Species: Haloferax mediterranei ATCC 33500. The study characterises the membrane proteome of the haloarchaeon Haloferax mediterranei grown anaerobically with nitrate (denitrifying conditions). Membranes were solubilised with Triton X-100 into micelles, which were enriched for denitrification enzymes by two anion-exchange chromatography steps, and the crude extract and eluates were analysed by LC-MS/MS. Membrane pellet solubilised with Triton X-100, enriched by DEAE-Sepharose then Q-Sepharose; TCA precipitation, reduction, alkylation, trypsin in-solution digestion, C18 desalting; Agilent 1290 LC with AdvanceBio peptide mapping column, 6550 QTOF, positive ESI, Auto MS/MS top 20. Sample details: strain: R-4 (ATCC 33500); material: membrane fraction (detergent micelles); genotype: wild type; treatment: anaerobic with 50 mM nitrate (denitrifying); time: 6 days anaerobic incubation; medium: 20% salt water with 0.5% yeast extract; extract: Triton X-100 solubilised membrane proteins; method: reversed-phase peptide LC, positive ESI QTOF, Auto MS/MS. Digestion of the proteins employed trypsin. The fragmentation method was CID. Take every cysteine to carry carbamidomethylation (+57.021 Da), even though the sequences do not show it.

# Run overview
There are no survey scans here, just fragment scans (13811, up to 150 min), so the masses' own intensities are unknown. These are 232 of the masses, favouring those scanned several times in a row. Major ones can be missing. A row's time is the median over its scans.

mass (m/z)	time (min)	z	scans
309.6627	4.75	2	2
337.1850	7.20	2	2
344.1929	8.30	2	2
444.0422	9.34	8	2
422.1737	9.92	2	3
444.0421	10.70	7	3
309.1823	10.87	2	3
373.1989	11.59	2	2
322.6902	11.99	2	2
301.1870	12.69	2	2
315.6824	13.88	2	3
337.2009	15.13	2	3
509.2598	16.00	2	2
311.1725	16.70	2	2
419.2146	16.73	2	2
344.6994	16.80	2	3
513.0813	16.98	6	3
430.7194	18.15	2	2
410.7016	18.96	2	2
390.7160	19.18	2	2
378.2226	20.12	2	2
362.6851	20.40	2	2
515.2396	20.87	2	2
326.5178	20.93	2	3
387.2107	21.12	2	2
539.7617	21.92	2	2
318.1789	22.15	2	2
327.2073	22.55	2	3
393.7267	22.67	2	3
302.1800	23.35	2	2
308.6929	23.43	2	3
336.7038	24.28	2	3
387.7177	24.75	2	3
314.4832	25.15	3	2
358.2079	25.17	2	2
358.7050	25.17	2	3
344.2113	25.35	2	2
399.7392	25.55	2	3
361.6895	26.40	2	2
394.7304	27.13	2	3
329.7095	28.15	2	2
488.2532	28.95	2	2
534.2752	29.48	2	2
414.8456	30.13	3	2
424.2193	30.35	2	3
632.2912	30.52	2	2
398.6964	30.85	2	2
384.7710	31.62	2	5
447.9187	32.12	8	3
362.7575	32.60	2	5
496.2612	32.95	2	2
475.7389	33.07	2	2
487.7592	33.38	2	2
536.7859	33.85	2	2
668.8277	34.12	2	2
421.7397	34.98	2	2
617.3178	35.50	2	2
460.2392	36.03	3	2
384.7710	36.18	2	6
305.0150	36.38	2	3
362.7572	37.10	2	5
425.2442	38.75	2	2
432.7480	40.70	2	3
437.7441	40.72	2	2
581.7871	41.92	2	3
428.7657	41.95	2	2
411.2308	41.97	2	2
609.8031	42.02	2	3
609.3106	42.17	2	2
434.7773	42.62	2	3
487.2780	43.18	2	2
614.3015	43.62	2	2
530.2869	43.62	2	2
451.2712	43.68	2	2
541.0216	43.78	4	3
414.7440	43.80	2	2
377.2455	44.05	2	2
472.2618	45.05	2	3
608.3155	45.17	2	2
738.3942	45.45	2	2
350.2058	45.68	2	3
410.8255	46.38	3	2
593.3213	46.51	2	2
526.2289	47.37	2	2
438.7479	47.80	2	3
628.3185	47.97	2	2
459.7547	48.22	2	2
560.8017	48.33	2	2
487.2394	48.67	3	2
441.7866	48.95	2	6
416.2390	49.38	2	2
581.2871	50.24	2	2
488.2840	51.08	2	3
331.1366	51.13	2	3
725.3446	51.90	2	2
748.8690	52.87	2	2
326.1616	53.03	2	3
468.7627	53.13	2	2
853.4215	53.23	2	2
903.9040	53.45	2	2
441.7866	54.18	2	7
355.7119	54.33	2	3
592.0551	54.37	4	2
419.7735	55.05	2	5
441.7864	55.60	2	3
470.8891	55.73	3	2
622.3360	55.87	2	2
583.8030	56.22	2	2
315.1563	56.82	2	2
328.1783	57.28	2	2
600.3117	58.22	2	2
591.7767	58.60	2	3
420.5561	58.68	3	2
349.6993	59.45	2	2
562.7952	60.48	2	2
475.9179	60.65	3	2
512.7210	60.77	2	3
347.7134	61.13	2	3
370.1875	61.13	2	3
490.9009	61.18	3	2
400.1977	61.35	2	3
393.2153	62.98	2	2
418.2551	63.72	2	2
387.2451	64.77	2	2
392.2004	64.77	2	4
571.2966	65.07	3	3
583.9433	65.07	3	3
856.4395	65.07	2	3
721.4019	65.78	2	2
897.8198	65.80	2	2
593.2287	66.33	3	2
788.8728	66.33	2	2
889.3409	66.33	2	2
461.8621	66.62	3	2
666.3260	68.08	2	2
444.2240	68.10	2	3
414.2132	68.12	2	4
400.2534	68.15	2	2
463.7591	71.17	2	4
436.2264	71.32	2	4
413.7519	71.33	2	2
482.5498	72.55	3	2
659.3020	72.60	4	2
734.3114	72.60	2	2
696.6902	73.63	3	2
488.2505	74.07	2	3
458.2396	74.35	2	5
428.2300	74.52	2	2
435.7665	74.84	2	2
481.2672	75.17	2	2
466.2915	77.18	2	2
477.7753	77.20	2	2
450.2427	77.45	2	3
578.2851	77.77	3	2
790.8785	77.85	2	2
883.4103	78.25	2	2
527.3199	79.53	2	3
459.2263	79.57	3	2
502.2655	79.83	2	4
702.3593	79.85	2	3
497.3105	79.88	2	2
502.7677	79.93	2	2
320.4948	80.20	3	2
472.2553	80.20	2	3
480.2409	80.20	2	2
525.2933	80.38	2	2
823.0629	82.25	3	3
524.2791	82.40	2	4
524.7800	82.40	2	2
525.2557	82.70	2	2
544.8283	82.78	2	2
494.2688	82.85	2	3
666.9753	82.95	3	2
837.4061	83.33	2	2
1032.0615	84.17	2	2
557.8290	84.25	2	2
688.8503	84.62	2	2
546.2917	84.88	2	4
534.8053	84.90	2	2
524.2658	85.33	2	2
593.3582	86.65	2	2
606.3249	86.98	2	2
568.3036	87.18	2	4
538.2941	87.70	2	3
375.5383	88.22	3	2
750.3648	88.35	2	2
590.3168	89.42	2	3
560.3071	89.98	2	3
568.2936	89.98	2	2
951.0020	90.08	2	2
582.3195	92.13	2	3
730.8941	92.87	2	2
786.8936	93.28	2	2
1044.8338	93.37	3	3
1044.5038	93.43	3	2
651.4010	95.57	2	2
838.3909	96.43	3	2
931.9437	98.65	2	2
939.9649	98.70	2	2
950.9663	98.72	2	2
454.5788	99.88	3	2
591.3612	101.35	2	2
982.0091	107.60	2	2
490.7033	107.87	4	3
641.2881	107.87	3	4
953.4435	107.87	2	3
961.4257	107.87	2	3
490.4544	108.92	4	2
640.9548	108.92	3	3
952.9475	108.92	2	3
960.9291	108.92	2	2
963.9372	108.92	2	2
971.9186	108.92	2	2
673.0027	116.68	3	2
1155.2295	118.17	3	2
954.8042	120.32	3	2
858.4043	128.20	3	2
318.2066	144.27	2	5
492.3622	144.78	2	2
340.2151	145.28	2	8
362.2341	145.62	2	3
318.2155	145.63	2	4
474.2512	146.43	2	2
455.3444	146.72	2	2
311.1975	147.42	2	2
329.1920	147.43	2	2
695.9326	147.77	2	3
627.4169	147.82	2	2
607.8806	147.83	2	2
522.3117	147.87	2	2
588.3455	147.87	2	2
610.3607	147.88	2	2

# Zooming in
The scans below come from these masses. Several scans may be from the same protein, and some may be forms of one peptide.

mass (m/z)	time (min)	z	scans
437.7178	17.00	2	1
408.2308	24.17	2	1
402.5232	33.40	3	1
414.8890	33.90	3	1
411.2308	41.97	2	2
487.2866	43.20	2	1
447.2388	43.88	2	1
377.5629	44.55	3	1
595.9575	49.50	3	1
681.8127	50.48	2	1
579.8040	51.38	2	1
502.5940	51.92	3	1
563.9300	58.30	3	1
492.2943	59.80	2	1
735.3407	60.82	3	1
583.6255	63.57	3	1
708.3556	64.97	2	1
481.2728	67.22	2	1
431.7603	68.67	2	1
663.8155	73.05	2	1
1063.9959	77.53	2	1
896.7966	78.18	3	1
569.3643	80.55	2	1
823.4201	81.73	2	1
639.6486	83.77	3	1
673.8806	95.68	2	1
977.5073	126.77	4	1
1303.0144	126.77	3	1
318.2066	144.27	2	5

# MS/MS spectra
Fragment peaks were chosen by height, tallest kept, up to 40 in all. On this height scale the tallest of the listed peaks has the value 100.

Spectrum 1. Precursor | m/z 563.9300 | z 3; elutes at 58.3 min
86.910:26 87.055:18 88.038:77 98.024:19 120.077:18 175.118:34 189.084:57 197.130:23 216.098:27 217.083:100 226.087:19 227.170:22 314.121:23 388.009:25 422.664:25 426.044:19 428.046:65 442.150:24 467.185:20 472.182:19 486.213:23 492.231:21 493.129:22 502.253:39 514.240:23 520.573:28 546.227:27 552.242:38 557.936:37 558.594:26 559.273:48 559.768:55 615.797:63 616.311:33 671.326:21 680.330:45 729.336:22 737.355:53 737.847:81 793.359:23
Marked peaks:
y_1	175.118
y_9^2	559.273
y_10^2	615.797
y_11^2	680.330
y_12^2	737.355
b_2	217.083
y_11-18^2	671.326
b_4-18	442.150
a_1	88.038
a_2	189.084
precursor-18^3	557.936
internal TN	216.098
immonium N	87.055
Best hit: DTNELDLSHDEFVR
Est. probability: 90%
From: Nucleotide pyrophosphatase (HFX_1590, I3R4Y6)

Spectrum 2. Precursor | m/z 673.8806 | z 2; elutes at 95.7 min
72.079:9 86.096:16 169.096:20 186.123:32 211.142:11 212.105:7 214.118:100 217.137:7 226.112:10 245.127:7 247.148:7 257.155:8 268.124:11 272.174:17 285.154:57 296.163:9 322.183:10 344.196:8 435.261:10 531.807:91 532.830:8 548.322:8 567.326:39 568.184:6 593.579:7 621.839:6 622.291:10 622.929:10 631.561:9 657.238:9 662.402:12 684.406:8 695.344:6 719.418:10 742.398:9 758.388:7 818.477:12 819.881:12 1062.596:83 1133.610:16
Marked peaks:
y_2	322.183
y_5	662.402
y_6	719.418
y_7	818.477
y_9	1062.596
y_9^2	531.807
y_10^2	567.326
b_2	214.118
b_3	285.154
b_3-17	268.124
a_2	186.123
internal AP	169.096
internal PF	245.127
internal PFV	344.196
immonium V	72.079
immonium L/I	86.096
Best hit: NVAPFVGNLIFR
Est. probability: 99%
From: Fe3+-hydroxamate ABC transporter substrate-binding protein (HFX_1529, I3R4S6)

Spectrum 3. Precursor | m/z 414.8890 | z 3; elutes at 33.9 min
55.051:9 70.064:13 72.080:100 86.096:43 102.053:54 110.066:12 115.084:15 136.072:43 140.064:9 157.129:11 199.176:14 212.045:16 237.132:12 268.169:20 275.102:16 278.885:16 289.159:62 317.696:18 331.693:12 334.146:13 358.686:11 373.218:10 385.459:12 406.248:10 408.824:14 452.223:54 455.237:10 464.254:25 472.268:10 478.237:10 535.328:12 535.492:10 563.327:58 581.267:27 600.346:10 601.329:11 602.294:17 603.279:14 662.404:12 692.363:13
Marked peaks:
y_3	289.159
y_4	452.223
y_5	581.267
b_4	464.254
b_5	563.327
b_6	662.404
internal HV	237.132
immonium V	72.080
immonium L/I	86.096
Best hit: LNHVVVEYGGR
Est. probability: 99%
From: Right-handed parallel beta-helix repeat-containing protein (HFX_6067, I3RAD4)

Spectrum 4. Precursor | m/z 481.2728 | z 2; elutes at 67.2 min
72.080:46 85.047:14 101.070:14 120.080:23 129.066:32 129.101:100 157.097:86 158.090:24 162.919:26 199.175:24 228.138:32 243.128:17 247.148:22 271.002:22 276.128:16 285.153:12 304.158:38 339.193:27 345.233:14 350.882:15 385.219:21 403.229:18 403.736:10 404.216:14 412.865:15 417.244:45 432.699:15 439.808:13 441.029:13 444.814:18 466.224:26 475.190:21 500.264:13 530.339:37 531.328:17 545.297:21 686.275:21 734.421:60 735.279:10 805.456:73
Marked peaks:
y_2	304.158
y_3	417.244
y_4	530.339
y_6	734.421
y_7	805.456
y_7^2	403.229
b_2	157.097
b_3	228.138
b_4	285.153
y_1-17	158.090
a_2	129.101
internal AG-28	101.070
internal AG	129.066
immonium V	72.080
immonium F	120.080
Best hit: GVAGFLLER
Est. probability: 90%
From: DUF373 family protein (HFX_0856, I3R2W7)

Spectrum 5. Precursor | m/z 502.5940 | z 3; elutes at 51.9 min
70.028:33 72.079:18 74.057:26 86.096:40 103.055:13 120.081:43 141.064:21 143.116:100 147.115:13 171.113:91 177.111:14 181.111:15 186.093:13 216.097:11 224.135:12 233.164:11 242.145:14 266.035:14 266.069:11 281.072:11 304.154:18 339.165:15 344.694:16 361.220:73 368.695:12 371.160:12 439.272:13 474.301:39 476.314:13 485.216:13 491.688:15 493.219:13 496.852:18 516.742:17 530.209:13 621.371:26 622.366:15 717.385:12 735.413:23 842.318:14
Marked peaks:
y_3	361.220
y_3^2	181.111
y_4	474.301
y_5	621.371
y_6	735.413
b_2	171.113
b_3	242.145
b_4-17	339.165
a_2	143.116
internal TN	216.097
immonium V	72.079
immonium L/I	86.096
immonium F	120.081
Best hit: AVANETNANFISVR
Est. probability: 90%
From: AAA family ATPase (aaa, I3R764)

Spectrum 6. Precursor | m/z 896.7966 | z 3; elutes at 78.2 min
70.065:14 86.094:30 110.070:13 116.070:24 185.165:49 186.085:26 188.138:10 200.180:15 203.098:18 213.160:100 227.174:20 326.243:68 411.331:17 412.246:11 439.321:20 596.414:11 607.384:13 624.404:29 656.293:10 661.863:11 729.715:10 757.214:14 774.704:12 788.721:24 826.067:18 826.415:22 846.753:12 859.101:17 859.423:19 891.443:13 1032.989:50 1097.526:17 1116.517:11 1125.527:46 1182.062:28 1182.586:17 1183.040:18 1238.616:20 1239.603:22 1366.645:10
Marked peaks:
y_1	116.070
y_2	203.098
y_6	656.293
y_11	1238.616
y_18^2	1032.989
y_20^2	1125.527
y_21^2	1182.062
y_23^3	859.101
b_2	213.160
b_3	326.243
b_4	439.321
b_6	624.404
y_20-18^2	1116.517
b_6-17	607.384
a_2	185.165
a_4	411.331
internal GQ	186.085
internal LI	227.174
immonium P	70.065
immonium L/I	86.094
immonium H	110.070
Best hit: LVLIGQPEEEGREQILDIHTQSSP
Est. probability: 90%
From: AAA family ATPase (aaa, I3R764)

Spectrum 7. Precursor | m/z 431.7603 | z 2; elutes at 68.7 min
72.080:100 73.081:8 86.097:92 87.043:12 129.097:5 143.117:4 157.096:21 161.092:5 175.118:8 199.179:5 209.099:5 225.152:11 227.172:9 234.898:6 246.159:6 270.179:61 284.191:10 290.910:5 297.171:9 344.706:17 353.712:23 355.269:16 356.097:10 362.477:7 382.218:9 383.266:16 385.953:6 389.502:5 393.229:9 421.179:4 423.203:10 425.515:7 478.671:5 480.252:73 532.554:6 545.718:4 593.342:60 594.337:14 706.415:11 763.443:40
Marked peaks:
y_1	175.118
y_2	246.159
y_3	393.229
y_4	480.252
y_5	593.342
y_5^2	297.171
y_6	706.415
y_6^2	353.712
y_7	763.443
y_7^2	382.218
b_2	157.096
b_3	270.179
b_4	383.266
y_6-18^2	344.706
a_4	355.269
internal LL-28	199.179
internal LL	227.172
immonium V	72.080
immonium L/I	86.097
Best hit: VGLLSFAR
Est. probability: 99%
From: Nucleotide pyrophosphatase (HFX_1590, I3R4Y6)

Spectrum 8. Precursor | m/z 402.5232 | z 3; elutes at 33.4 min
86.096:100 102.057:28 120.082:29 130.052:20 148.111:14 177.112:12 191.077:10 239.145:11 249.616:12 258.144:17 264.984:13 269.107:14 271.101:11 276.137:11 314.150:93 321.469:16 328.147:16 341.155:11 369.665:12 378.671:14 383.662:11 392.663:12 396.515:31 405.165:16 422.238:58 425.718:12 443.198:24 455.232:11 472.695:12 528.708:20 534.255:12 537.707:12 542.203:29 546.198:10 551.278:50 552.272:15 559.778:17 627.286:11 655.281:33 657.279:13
Marked peaks: none
Best hit: unknown

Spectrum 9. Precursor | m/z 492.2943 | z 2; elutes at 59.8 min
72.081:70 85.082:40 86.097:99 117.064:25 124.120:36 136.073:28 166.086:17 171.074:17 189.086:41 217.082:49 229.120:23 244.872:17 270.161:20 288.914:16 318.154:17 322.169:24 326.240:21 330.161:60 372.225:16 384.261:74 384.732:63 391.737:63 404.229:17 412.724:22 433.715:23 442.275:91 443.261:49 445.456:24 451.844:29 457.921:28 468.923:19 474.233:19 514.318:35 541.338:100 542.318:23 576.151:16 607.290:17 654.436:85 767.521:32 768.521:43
Marked peaks:
y_4	442.275
y_5	541.338
y_6	654.436
y_7	767.521
y_7^2	384.261
b_2	217.082
b_3	330.161
b_5	542.318
a_2	189.086
immonium V	72.081
immonium L/I	86.097
Best hit: SEIIVPLGR
Est. probability: 95%
From: histidine kinase (oye2, I3R4V4)

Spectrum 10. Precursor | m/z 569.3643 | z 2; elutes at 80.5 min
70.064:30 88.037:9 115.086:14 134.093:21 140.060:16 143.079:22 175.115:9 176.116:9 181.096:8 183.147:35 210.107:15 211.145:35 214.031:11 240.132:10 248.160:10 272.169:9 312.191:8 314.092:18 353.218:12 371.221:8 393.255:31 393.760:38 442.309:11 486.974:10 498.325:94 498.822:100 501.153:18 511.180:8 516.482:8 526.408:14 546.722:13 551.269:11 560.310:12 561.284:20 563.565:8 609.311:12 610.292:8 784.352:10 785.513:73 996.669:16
Marked peaks:
y_2	248.160
y_7	785.513
y_7^2	393.255
y_9^2	498.325
b_2	143.079
b_3	240.132
b_4	353.218
a_2	115.086
internal LPT	312.191
immonium P	70.064
Best hit: AAPLPTILLTK
Est. probability: 90%
From: histidine kinase (oye2, I3R4V4)

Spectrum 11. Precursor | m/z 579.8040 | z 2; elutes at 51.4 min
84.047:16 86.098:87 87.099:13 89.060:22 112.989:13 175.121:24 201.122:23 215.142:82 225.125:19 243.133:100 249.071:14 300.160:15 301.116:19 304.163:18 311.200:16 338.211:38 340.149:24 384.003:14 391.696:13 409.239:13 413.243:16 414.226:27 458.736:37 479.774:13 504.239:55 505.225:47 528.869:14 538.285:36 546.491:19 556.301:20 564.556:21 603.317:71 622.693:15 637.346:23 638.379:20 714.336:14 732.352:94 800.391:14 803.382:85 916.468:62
Marked peaks:
y_1	175.121
y_2	304.163
y_4	504.239
y_5	603.317
y_6	732.352
y_7	803.382
y_8	916.468
y_8^2	458.736
b_2	243.133
b_5	556.301
y_6-18	714.336
b_2-18	225.125
b_3-18	338.211
b_4-18	409.239
b_5-18	538.285
b_6-18	637.346
a_2	215.142
immonium L/I	86.098
Best hit: ELLAEVEAER
Est. probability: 99%
From: DNA-directed RNA polymerase subunit Rpo4 (rpoF, I3R876)

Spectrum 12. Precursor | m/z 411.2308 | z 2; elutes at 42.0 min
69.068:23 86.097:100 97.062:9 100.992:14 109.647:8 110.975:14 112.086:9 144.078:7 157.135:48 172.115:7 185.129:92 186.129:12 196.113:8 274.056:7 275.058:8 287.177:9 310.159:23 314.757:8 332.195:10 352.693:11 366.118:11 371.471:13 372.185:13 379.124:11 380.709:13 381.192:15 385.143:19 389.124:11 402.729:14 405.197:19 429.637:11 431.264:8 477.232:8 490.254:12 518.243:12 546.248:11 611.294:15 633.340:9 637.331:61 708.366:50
Marked peaks: none
Best hit: no peptide assigned

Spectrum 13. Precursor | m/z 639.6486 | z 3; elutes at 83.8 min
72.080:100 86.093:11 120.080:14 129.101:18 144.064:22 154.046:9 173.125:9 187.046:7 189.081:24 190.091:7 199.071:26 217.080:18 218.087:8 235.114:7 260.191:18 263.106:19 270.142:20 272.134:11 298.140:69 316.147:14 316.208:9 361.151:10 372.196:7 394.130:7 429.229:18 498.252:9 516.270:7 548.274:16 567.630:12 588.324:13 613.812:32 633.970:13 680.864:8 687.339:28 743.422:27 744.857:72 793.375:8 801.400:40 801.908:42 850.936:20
Marked peaks:
y_2	260.191
y_7	743.422
y_11^2	613.812
y_12^2	687.339
y_13^2	744.857
y_14^2	801.400
y_15^2	850.936
b_2	217.080
b_3	316.147
b_4	429.229
y_1-18	129.101
b_2-18	199.071
b_3-18	298.140
precursor-17^3	633.970
internal HP	235.114
immonium V	72.080
immonium L/I	86.093
immonium F	120.080
y_14^2 iso1	801.908
Best hit: DTVLDFMQSHPVASELK
Est. probability: 90%
From: Fe3+-hydroxamate ABC transporter substrate-binding protein (HFX_1529, I3R4S6)

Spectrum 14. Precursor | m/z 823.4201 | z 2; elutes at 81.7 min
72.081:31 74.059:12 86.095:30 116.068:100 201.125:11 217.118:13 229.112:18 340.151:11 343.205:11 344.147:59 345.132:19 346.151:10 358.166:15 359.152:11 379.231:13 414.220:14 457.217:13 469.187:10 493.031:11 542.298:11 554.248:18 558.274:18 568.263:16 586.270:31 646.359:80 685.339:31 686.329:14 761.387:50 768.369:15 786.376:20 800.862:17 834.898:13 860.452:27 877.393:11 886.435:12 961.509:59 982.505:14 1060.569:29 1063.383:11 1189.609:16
Marked peaks:
y_6	646.359
y_7	761.387
y_8	860.452
y_9	961.509
y_10	1060.569
y_11	1189.609
b_2	229.112
b_3	344.147
b_4	457.217
b_5	586.270
b_6	685.339
b_7	786.376
b_5-18	568.263
b_7-18	768.369
a_2	201.125
a_5	558.274
immonium V	72.081
immonium T	74.059
immonium L/I	86.095
Best hit: VEDIEVTVDPGAVFR
Est. probability: 99%
From: Right-handed parallel beta-helix repeat-containing protein (HFX_6067, I3RAD4)

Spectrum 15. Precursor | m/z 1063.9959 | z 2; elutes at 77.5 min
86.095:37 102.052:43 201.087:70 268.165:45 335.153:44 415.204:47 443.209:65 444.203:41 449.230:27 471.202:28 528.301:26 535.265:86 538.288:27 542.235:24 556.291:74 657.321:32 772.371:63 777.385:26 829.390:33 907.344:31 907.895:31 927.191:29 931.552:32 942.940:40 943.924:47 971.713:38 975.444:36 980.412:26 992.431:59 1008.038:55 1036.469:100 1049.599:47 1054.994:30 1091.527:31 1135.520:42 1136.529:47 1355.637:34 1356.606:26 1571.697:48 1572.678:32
Marked peaks:
y_2	335.153
y_4	535.265
y_6	777.385
y_9	1036.469
y_10	1135.520
y_12	1355.637
y_14	1571.697
y_17^2	942.940
b_4	443.209
b_5	556.291
b_7	772.371
b_8	829.390
b_10	1091.527
b_5-18	538.288
a_5	528.301
precursor-18^2	1054.994
internal AE	201.087
immonium L/I	86.095
y_10 iso1	1136.529
Best hit: EIAEITDGYVGSDLESICR
Est. probability: 99%
From: AAA family ATPase (aaa, I3R764)

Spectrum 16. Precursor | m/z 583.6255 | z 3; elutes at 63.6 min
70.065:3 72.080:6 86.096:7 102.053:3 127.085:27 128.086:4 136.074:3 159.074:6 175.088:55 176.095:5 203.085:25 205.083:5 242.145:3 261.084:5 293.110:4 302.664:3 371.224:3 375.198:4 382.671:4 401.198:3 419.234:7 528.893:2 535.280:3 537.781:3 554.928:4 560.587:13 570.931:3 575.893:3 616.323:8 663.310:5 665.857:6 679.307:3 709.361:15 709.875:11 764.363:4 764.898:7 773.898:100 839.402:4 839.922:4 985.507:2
Marked peaks:
y_3	419.234
y_5	663.310
y_6	764.363
y_10^2	616.323
y_11^2	665.857
y_12^2	709.361
y_13^2	773.898
y_14^2	839.402
b_2	203.085
b_9	985.507
y_13-18^2	764.898
a_2	175.088
immonium P	70.065
immonium V	72.080
immonium L/I	86.096
immonium E	102.053
Best hit: AMESVRPTITEDLMR
Est. probability: 90%
From: AAA family ATPase (aaa, I3R764)

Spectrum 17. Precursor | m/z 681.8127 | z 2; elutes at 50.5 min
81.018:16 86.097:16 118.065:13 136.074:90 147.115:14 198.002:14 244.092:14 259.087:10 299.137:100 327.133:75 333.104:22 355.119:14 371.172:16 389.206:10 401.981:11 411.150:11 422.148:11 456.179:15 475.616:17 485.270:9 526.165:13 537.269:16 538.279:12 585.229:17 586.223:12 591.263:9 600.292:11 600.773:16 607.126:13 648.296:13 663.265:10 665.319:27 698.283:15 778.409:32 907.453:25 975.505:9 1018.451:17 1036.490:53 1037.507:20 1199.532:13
Marked peaks:
y_1	147.115
y_4	537.269
y_5	665.319
y_6	778.409
y_7	907.453
y_8	1036.490
y_9^2	600.292
b_2	327.133
b_3	456.179
b_4	585.229
y_5-17	648.296
a_2	299.137
internal QD	244.092
immonium L/I	86.097
immonium Y	136.074
Best hit: YYEEIQDQFK
Est. probability: 99%
From: AAA family ATPase (aaa, I3R764)

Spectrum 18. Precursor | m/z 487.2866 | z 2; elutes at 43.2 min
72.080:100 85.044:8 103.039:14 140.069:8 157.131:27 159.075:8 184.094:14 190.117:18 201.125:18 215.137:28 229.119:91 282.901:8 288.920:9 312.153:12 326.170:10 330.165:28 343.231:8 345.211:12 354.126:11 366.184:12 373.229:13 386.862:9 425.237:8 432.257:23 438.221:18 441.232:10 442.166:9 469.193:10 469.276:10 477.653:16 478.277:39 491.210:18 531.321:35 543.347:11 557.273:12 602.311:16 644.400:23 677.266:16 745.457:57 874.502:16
Marked peaks:
y_4	432.257
y_5	531.321
y_6	644.400
y_7	745.457
y_7^2	373.229
y_8	874.502
b_2	229.119
b_3	330.165
b_3-18	312.153
b_4-18	425.237
a_2	201.125
precursor-18^2	478.277
internal SA	159.075
internal TL	215.137
immonium V	72.080
Best hit: VETLVSAVR
Est. probability: 90%
From: histidine kinase (oye2, I3R4V4)

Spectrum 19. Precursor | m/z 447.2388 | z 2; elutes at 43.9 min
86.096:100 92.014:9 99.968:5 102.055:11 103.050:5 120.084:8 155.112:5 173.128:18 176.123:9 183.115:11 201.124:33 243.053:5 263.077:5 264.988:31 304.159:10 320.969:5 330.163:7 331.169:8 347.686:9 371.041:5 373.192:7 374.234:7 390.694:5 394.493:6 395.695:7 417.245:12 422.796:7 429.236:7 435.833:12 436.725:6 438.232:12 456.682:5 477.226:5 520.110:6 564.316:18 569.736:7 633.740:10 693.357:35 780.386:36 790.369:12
Marked peaks:
y_2	304.159
y_3	417.245
y_4	564.316
y_5	693.357
y_6	780.386
y_6^2	390.694
b_2	201.124
b_3	330.163
b_4	477.226
b_2-18	183.115
a_2	173.128
precursor-18^2	438.232
immonium L/I	86.096
immonium E	102.055
Best hit: LSEFLER
Est. probability: 98%
From: Nucleotide pyrophosphatase (HFX_1590, I3R4Y6)

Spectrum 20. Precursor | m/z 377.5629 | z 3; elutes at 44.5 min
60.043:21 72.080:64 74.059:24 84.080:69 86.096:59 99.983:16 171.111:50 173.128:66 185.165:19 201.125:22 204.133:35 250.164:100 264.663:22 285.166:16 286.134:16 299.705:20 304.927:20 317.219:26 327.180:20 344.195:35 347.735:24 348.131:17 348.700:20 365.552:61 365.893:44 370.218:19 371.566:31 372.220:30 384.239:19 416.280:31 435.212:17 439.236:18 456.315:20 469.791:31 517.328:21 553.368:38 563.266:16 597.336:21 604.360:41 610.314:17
Marked peaks:
y_1^2	74.059
y_2	204.133
y_3	317.219
y_4	416.280
y_5	517.328
y_6	604.360
y_5-18^2	250.164
immonium S	60.043
immonium V	72.080
immonium K-17	84.080
immonium L/I	86.096
Best hit: LKDVASTVLGK
Est. probability: 98%
From: Nucleotide pyrophosphatase (HFX_1590, I3R4Y6)

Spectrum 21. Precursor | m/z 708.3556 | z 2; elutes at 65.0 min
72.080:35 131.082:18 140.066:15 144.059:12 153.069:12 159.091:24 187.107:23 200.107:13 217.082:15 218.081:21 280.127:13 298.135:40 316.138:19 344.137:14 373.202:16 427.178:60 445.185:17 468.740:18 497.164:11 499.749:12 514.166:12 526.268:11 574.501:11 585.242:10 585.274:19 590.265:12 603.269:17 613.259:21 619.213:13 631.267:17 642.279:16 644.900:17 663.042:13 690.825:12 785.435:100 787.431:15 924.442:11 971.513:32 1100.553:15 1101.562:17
Marked peaks:
y_3	373.202
y_7	785.435
y_8	971.513
y_9	1100.553
b_2	217.082
b_4	445.185
b_5	631.267
b_3-18	298.135
b_4-18	427.178
b_5-18	613.259
b_8-18	924.442
a_5	603.269
internal SV	187.107
immonium V	72.080
immonium W	159.091
y_9 iso1	1101.562
Best hit: ESVEWPLTTPEK
Est. probability: 90%
From: AAA family ATPase (aaa, I3R764)

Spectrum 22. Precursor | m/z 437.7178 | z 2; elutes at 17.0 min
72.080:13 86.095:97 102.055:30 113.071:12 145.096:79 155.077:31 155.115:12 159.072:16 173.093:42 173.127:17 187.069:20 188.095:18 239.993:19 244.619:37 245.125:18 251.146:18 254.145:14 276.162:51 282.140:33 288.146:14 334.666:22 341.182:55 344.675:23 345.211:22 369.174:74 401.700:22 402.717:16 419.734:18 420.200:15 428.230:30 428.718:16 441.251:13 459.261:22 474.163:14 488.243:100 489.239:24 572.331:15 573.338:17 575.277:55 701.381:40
Marked peaks:
y_2	276.162
y_4	488.243
y_5	575.277
y_5^2	288.146
b_2	187.069
b_3-18	282.140
b_4-18	369.174
a_1	102.055
precursor-18^2	428.718
immonium L/I	86.095
Best hit: EGLSPDTR
Est. probability: 95%
From: AAA family ATPase (aaa, I3R764)

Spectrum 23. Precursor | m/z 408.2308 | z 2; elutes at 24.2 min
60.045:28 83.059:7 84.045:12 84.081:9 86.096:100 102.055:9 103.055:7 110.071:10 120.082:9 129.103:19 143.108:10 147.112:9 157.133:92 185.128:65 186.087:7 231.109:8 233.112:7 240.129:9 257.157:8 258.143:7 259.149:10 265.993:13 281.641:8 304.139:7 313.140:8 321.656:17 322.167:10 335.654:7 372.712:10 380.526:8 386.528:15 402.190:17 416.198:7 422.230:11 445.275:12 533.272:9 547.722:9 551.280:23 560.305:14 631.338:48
Marked peaks:
y_1	147.112
y_4	445.275
y_5	560.305
y_6	631.338
y_7^2	372.712
b_2	185.128
y_1-18	129.103
y_2-18	257.157
y_2-17	258.143
a_2	157.133
internal GQ	186.087
immonium Q-17	84.045
immonium K-17	84.081
immonium L/I	86.096
Best hit: AIADIGQK
Est. probability: 90%
From: Nucleotide pyrophosphatase (HFX_1590, I3R4Y6)

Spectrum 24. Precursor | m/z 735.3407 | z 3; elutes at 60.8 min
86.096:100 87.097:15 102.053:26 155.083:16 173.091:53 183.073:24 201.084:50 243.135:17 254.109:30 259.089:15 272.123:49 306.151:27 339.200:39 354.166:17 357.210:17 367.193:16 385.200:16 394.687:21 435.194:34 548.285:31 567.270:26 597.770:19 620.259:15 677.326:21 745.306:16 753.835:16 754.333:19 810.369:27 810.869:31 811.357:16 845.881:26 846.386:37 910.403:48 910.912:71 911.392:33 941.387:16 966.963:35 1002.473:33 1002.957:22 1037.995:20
Marked peaks:
y_3	435.194
y_4	548.285
y_5	677.326
y_12^2	753.835
y_13^2	810.369
y_14^2	845.881
y_15^2	910.403
y_16^2	966.963
y_17^2	1002.473
y_18^2	1037.995
b_2	201.084
b_3	272.123
y_6-18^2	394.687
y_12-17^2	745.306
b_2-18	183.073
b_3-18	254.109
b_4-18	367.193
b_6-18	567.270
a_1	102.053
a_2	173.091
internal IE	243.135
immonium L/I	86.096
y_12^2 iso1	754.333
y_13^2 iso1	810.869
y_14^2 iso1	846.386
y_15^2 iso1	910.912
Best hit: EAAIEALRENDDAEEIEMR
Est. probability: 99%
From: AAA family ATPase (aaa, I3R764)

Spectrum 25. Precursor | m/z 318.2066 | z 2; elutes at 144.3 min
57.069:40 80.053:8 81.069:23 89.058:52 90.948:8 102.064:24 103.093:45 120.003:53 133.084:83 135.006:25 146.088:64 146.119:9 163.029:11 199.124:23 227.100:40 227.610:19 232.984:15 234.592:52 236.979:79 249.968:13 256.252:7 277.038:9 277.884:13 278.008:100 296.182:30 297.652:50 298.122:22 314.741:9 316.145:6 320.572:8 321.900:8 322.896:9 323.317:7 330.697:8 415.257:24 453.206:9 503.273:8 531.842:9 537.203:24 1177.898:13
Marked peaks: none
Best hit: no reliable match

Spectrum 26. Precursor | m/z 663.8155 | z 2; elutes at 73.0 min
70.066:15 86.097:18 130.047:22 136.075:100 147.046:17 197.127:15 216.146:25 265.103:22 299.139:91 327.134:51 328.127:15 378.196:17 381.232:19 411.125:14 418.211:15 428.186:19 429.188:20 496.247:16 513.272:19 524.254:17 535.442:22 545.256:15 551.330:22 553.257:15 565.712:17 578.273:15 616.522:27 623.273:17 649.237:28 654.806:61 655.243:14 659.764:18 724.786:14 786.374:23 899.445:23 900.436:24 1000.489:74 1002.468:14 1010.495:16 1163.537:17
Marked peaks:
y_6	786.374
y_7	899.445
y_8	1000.489
b_2	327.134
b_3	428.186
a_2	299.139
precursor-18^2	654.806
immonium L/I	86.097
immonium Y	136.075
Best hit: YYTLYEAFEK
Est. probability: 85%
From: Fe3+-hydroxamate ABC transporter substrate-binding protein (HFX_1529, I3R4S6)

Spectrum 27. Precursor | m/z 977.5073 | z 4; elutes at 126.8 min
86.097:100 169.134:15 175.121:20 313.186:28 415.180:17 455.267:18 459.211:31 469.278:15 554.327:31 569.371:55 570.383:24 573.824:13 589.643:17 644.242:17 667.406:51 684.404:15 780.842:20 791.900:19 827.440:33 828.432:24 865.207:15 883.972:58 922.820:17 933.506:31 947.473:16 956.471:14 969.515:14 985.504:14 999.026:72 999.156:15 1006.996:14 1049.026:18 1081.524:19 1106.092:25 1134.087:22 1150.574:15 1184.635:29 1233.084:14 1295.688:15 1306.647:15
Marked peaks:
y_1	175.121
y_5	569.371
y_6	684.404
y_14^2	791.900
y_15^2	827.440
y_16^2	883.972
y_16^3	589.643
y_17^2	933.506
y_18^2	999.026
y_21^2	1134.087
y_22^2	1184.635
y_23^3	828.432
y_24^2	1306.647
b_3	313.186
b_5	554.327
b_6	667.406
b_12	1295.688
internal ELDG	415.180
immonium L/I	86.097
Best hit: VVNQLLTELDGLEDTGNVMVIAATNRPDMIDPALIR
Est. probability: 90%
From: AAA family ATPase (aaa, I3R764)

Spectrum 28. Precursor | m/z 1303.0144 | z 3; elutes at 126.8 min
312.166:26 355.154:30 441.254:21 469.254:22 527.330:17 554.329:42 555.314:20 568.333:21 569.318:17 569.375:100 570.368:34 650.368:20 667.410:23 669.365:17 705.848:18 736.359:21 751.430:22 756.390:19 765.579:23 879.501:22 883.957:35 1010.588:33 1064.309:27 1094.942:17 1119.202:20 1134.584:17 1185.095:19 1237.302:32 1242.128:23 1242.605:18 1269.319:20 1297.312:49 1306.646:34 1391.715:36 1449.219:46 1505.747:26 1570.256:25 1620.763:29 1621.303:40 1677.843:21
The same neutral mass as scan 27, at another charge and at about the same time. Recurring here: that scan's b_5, b_6, y_5 and y_24^2.
Marked peaks:
y_5	569.375
y_13^2	756.390
y_23^2	1242.128
y_24^2	1306.646
y_26^2	1391.715
y_27^2	1449.219
y_28^2	1505.747
y_29^2	1570.256
b_4	441.254
b_5	554.329
b_6	667.410
b_9	1010.588
b_7-17	751.430
b_8-18	879.501
precursor-17^3	1297.312
Best hit: VVNQLLTELDGLEDTGNVMVIAATNRPDMIDPALIR
Est. probability: 90%
From: AAA family ATPase (aaa, I3R764)

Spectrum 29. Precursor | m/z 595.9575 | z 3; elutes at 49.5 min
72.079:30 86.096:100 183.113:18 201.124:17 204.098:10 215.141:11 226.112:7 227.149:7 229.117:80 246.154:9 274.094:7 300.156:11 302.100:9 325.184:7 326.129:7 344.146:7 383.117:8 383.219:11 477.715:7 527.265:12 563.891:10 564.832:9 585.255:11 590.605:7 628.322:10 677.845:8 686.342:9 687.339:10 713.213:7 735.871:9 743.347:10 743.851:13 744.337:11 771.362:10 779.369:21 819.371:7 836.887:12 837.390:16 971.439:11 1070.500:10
Marked peaks:
y_2	246.154
y_3	383.219
y_5	527.265
y_6	628.322
y_7	743.347
y_9	971.439
y_10	1070.500
y_13^2	686.342
y_14^2	743.851
y_15^2	779.369
y_16^2	836.887
b_2	229.117
b_3	300.156
y_9-17^2	477.715
y_13-17^2	677.845
b_6-18	585.255
a_2	201.124
internal EVD	344.146
immonium V	72.079
immonium L/I	86.096
y_16^2 iso1	837.390
Best hit: LDADSTLVEVDTSGHAR
Est. probability: 99%
From: Nucleotide pyrophosphatase (HFX_1590, I3R4Y6)

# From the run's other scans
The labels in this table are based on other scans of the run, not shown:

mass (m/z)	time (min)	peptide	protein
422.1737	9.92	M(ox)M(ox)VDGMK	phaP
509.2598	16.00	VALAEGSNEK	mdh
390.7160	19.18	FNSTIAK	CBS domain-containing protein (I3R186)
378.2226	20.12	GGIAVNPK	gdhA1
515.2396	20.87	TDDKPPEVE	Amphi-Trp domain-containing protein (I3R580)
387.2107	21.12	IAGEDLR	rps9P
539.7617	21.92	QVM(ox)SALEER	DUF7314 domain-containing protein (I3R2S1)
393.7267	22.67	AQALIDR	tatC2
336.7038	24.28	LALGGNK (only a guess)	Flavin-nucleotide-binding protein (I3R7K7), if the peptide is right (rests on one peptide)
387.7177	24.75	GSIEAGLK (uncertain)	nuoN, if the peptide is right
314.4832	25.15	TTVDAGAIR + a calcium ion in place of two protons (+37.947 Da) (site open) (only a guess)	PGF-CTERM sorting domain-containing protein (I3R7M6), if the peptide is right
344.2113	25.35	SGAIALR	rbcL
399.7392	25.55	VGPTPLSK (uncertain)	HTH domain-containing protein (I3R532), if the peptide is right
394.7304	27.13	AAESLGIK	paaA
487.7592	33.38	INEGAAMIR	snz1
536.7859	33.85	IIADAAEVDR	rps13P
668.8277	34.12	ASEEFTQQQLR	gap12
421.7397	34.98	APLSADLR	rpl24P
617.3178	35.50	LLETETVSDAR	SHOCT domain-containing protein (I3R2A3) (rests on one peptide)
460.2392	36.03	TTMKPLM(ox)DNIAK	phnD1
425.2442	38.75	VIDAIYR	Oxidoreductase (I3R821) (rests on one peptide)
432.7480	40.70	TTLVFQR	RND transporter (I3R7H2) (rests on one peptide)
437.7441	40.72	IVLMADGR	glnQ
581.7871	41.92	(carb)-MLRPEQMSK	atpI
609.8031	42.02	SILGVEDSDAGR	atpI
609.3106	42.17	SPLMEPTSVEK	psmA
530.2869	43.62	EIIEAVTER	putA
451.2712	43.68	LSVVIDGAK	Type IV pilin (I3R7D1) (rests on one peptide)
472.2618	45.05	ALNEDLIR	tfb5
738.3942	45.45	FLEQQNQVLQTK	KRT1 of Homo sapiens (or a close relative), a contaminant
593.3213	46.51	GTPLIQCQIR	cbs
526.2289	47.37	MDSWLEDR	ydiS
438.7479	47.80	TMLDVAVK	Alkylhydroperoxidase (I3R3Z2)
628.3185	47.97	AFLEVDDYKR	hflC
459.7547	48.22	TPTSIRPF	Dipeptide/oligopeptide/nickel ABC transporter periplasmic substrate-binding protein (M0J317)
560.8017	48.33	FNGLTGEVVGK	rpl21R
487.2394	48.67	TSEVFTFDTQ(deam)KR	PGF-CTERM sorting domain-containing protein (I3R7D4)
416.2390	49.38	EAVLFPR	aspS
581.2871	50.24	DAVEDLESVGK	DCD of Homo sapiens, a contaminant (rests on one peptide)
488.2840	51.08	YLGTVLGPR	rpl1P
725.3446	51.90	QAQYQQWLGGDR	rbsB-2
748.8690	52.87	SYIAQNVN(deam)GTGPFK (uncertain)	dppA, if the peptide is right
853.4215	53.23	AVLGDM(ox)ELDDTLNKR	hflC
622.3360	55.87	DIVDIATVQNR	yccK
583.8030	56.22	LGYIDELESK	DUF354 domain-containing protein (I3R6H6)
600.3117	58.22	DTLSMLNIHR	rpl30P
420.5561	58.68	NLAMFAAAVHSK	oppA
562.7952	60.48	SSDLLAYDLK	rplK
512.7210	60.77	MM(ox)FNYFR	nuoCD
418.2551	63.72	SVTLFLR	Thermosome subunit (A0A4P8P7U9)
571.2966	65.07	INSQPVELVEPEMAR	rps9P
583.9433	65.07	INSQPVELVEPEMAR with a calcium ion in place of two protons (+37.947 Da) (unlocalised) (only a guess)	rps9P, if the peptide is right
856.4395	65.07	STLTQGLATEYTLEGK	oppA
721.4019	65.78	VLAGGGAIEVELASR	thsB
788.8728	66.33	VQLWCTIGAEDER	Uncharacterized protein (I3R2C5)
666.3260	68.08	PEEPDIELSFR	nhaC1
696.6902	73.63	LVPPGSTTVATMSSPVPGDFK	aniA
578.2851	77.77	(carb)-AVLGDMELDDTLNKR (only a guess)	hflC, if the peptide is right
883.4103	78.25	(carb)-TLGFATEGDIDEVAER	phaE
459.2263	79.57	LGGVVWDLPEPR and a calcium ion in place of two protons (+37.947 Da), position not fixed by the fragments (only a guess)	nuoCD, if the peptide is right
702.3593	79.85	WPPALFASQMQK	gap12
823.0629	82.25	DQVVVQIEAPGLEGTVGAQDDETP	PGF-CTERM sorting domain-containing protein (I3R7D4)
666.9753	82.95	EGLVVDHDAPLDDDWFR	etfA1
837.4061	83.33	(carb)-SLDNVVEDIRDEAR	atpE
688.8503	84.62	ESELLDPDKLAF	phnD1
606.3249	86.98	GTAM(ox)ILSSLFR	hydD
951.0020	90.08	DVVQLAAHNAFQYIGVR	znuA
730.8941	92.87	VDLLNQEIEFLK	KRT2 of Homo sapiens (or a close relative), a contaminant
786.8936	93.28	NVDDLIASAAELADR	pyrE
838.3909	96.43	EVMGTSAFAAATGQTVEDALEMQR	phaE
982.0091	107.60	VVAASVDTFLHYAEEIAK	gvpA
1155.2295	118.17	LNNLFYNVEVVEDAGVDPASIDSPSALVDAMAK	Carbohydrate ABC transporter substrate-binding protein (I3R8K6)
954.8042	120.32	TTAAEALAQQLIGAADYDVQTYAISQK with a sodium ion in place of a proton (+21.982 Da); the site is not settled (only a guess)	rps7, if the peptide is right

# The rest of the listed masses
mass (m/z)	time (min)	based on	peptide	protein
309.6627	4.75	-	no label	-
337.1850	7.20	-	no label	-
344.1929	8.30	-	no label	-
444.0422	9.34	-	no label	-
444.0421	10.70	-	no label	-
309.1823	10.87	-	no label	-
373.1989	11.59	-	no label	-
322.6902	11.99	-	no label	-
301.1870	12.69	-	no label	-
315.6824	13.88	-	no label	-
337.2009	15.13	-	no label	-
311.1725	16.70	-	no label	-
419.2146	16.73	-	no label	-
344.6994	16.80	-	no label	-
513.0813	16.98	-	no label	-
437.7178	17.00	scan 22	EGLSPDTR	aaa
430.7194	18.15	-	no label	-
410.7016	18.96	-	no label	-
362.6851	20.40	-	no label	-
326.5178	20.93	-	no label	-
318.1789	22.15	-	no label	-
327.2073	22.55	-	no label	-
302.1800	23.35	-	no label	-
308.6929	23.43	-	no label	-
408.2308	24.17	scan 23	AIADIGQK	Nucleotide pyrophosphatase (I3R4Y6)
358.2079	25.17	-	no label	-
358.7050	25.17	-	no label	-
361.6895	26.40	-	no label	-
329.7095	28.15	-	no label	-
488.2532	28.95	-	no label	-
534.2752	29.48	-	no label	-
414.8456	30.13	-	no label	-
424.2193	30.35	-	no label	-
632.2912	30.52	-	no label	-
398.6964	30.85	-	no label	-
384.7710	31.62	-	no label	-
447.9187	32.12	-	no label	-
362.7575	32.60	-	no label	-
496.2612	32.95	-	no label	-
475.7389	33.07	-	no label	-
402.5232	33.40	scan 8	no label	-
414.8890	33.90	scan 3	LNHVVVEYGGR	Right-handed parallel beta-helix repeat-containing protein (I3RAD4)
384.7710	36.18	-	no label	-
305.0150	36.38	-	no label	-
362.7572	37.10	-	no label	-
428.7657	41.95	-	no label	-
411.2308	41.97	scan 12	no label	-
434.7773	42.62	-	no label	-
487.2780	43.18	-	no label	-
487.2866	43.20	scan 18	VETLVSAVR	oye2
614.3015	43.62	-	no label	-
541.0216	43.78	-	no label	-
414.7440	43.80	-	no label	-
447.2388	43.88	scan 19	LSEFLER	Nucleotide pyrophosphatase (I3R4Y6)
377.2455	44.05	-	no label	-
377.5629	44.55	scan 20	LKDVASTVLGK	Nucleotide pyrophosphatase (I3R4Y6)
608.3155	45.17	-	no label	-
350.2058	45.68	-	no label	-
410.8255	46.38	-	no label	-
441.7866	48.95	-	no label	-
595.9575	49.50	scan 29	LDADSTLVEVDTSGHAR	Nucleotide pyrophosphatase (I3R4Y6)
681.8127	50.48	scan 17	YYEEIQDQFK	aaa
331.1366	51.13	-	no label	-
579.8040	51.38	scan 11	ELLAEVEAER	rpoF
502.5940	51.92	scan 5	AVANETNANFISVR	aaa
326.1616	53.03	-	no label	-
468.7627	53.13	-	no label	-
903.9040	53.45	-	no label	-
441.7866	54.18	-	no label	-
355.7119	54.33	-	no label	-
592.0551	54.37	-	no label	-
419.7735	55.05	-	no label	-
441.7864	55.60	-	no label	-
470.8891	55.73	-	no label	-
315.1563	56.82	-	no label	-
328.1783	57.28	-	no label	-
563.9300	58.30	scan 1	DTNELDLSHDEFVR	Nucleotide pyrophosphatase (I3R4Y6)
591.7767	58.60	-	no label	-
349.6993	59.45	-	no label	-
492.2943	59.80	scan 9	SEIIVPLGR	oye2
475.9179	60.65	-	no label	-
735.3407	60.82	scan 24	EAAIEALRENDDAEEIEMR	aaa
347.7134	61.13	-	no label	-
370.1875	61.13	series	probably a PEG-type polymer or detergent, one of a series 44.026 Da apart in neutral mass	-
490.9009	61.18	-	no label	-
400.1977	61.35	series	probably a PEG-type polymer or detergent, one of a series 44.026 Da apart in neutral mass	-
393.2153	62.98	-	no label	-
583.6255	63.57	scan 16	AMESVRPTITEDLMR	aaa
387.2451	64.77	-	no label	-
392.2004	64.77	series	probably a PEG-type polymer or detergent, one of a series 44.026 Da apart in neutral mass	-
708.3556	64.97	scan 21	ESVEWPLTTPEK	aaa
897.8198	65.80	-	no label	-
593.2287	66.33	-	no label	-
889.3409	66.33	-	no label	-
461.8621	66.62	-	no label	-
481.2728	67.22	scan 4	GVAGFLLER	DUF373 family protein (I3R2W7)
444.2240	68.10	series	probably a PEG-type polymer or detergent, one of a series 44.026 Da apart in neutral mass	-
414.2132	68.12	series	probably a PEG-type polymer or detergent, one of a series 44.026 Da apart in neutral mass	-
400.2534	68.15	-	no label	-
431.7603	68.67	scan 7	VGLLSFAR	Nucleotide pyrophosphatase (I3R4Y6)
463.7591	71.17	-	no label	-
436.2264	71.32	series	probably a PEG-type polymer or detergent, one of a series 44.026 Da apart in neutral mass	-
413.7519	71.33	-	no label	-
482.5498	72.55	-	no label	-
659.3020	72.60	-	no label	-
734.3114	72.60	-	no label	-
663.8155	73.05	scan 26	YYTLYEAFEK	Fe3+-hydroxamate ABC transporter substrate-binding protein (I3R4S6)
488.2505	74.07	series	probably a PEG-type polymer or detergent, one of a series 44.026 Da apart in neutral mass	-
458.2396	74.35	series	probably a PEG-type polymer or detergent, one of a series 44.026 Da apart in neutral mass	-
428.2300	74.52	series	probably a PEG-type polymer or detergent, one of a series 44.026 Da apart in neutral mass	-
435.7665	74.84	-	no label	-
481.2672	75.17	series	probably a PEG-type polymer or detergent, one of a series 44.026 Da apart in neutral mass	-
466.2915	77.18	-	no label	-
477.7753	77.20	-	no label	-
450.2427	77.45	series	probably a PEG-type polymer or detergent, one of a series 44.026 Da apart in neutral mass	-
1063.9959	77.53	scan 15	EIAEITDGYVGSDLESICR	aaa
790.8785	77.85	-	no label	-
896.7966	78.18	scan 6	LVLIGQPEEEGREQILDIHTQSSP	aaa
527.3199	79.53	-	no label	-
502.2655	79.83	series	probably a PEG-type polymer or detergent, one of a series 44.026 Da apart in neutral mass	-
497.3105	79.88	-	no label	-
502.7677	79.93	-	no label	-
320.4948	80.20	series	probably a PEG-type polymer or detergent, one of a series 44.026 Da apart in neutral mass	-
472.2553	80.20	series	probably a PEG-type polymer or detergent, one of a series 44.026 Da apart in neutral mass	-
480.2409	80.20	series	probably a PEG-type polymer or detergent, one of a series 44.026 Da apart in neutral mass	-
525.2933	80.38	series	probably a PEG-type polymer or detergent, one of a series 44.026 Da apart in neutral mass	-
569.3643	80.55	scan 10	AAPLPTILLTK	oye2
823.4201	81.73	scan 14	VEDIEVTVDPGAVFR	Right-handed parallel beta-helix repeat-containing protein (I3RAD4)
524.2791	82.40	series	probably a PEG-type polymer or detergent, one of a series 44.026 Da apart in neutral mass	-
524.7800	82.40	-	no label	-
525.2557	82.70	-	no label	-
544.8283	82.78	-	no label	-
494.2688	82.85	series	probably a PEG-type polymer or detergent, one of a series 44.026 Da apart in neutral mass	-
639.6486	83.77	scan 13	DTVLDFMQSHPVASELK	Fe3+-hydroxamate ABC transporter substrate-binding protein (I3R4S6)
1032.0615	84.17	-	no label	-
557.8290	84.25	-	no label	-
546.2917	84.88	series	probably a PEG-type polymer or detergent, one of a series 44.026 Da apart in neutral mass	-
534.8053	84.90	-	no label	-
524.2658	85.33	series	probably a PEG-type polymer or detergent, one of a series 44.026 Da apart in neutral mass	-
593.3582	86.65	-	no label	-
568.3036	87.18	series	probably a PEG-type polymer or detergent, one of a series 44.026 Da apart in neutral mass	-
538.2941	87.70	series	probably a PEG-type polymer or detergent, one of a series 44.026 Da apart in neutral mass	-
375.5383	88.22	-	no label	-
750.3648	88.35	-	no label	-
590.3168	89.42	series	probably a PEG-type polymer or detergent, one of a series 44.026 Da apart in neutral mass	-
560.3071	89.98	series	probably a PEG-type polymer or detergent, one of a series 44.026 Da apart in neutral mass	-
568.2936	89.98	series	probably a PEG-type polymer or detergent, one of a series 44.026 Da apart in neutral mass	-
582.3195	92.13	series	probably a PEG-type polymer or detergent, one of a series 44.026 Da apart in neutral mass	-
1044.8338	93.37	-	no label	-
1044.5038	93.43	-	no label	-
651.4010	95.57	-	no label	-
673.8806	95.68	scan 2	NVAPFVGNLIFR	Fe3+-hydroxamate ABC transporter substrate-binding protein (I3R4S6)
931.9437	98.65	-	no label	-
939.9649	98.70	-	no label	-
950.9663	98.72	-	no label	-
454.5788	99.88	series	probably a PEG-type polymer or detergent, one of a series 44.026 Da apart in neutral mass	-
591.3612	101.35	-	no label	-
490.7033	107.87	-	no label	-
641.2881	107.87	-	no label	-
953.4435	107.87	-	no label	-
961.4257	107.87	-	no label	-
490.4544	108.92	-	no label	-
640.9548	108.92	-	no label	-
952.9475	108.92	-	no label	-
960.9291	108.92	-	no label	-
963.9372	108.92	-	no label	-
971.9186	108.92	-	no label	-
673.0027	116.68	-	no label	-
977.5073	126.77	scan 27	VVNQLLTELDGLEDTGNVMVIAATNRPDMIDPALIR	aaa
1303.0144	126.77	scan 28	VVNQLLTELDGLEDTGNVMVIAATNRPDMIDPALIR	aaa
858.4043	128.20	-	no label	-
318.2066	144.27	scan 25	no label	-
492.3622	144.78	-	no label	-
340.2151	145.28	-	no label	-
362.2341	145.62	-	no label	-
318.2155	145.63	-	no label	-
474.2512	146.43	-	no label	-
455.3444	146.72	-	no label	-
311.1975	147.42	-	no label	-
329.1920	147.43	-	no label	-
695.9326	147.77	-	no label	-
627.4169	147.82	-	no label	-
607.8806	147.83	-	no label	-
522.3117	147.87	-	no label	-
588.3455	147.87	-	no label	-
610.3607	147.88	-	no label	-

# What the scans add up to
- Scans 1, 7, 19, 20, 23 and 29: 6 peptides of Nucleotide pyrophosphatase (HFX_1590, I3R4Y6). These scans cover residues 73-86, 222-228, 277-295, 330-337 and 403-419 of its 515 residues.
- Scans 2, 13 and 26: 3 peptides of Fe3+-hydroxamate ABC transporter substrate-binding protein (HFX_1529, I3R4S6). These scans cover residues 183-194, 204-213 and 332-348 of its 407 residues.
- Scans 3 and 14: 2 peptides of Right-handed parallel beta-helix repeat-containing protein (HFX_6067, I3RAD4). These scans cover residues 157-167 and 280-294 of its 414 residues.
- Scans 5, 6, 15, 16, 17, 21, 22, 24, 27 and 28: 9 peptides of AAA family ATPase (aaa, I3R764). These scans cover residues 476-487, 515-528, 583-618, 625-648, 657-694, 699-723 and 728-735 of its 742 residues.
- Scans 9, 10 and 18: 3 peptides of histidine kinase (oye2, I3R4V4). These scans cover residues 83-93, 128-136 and 786-794 of its 1054 residues.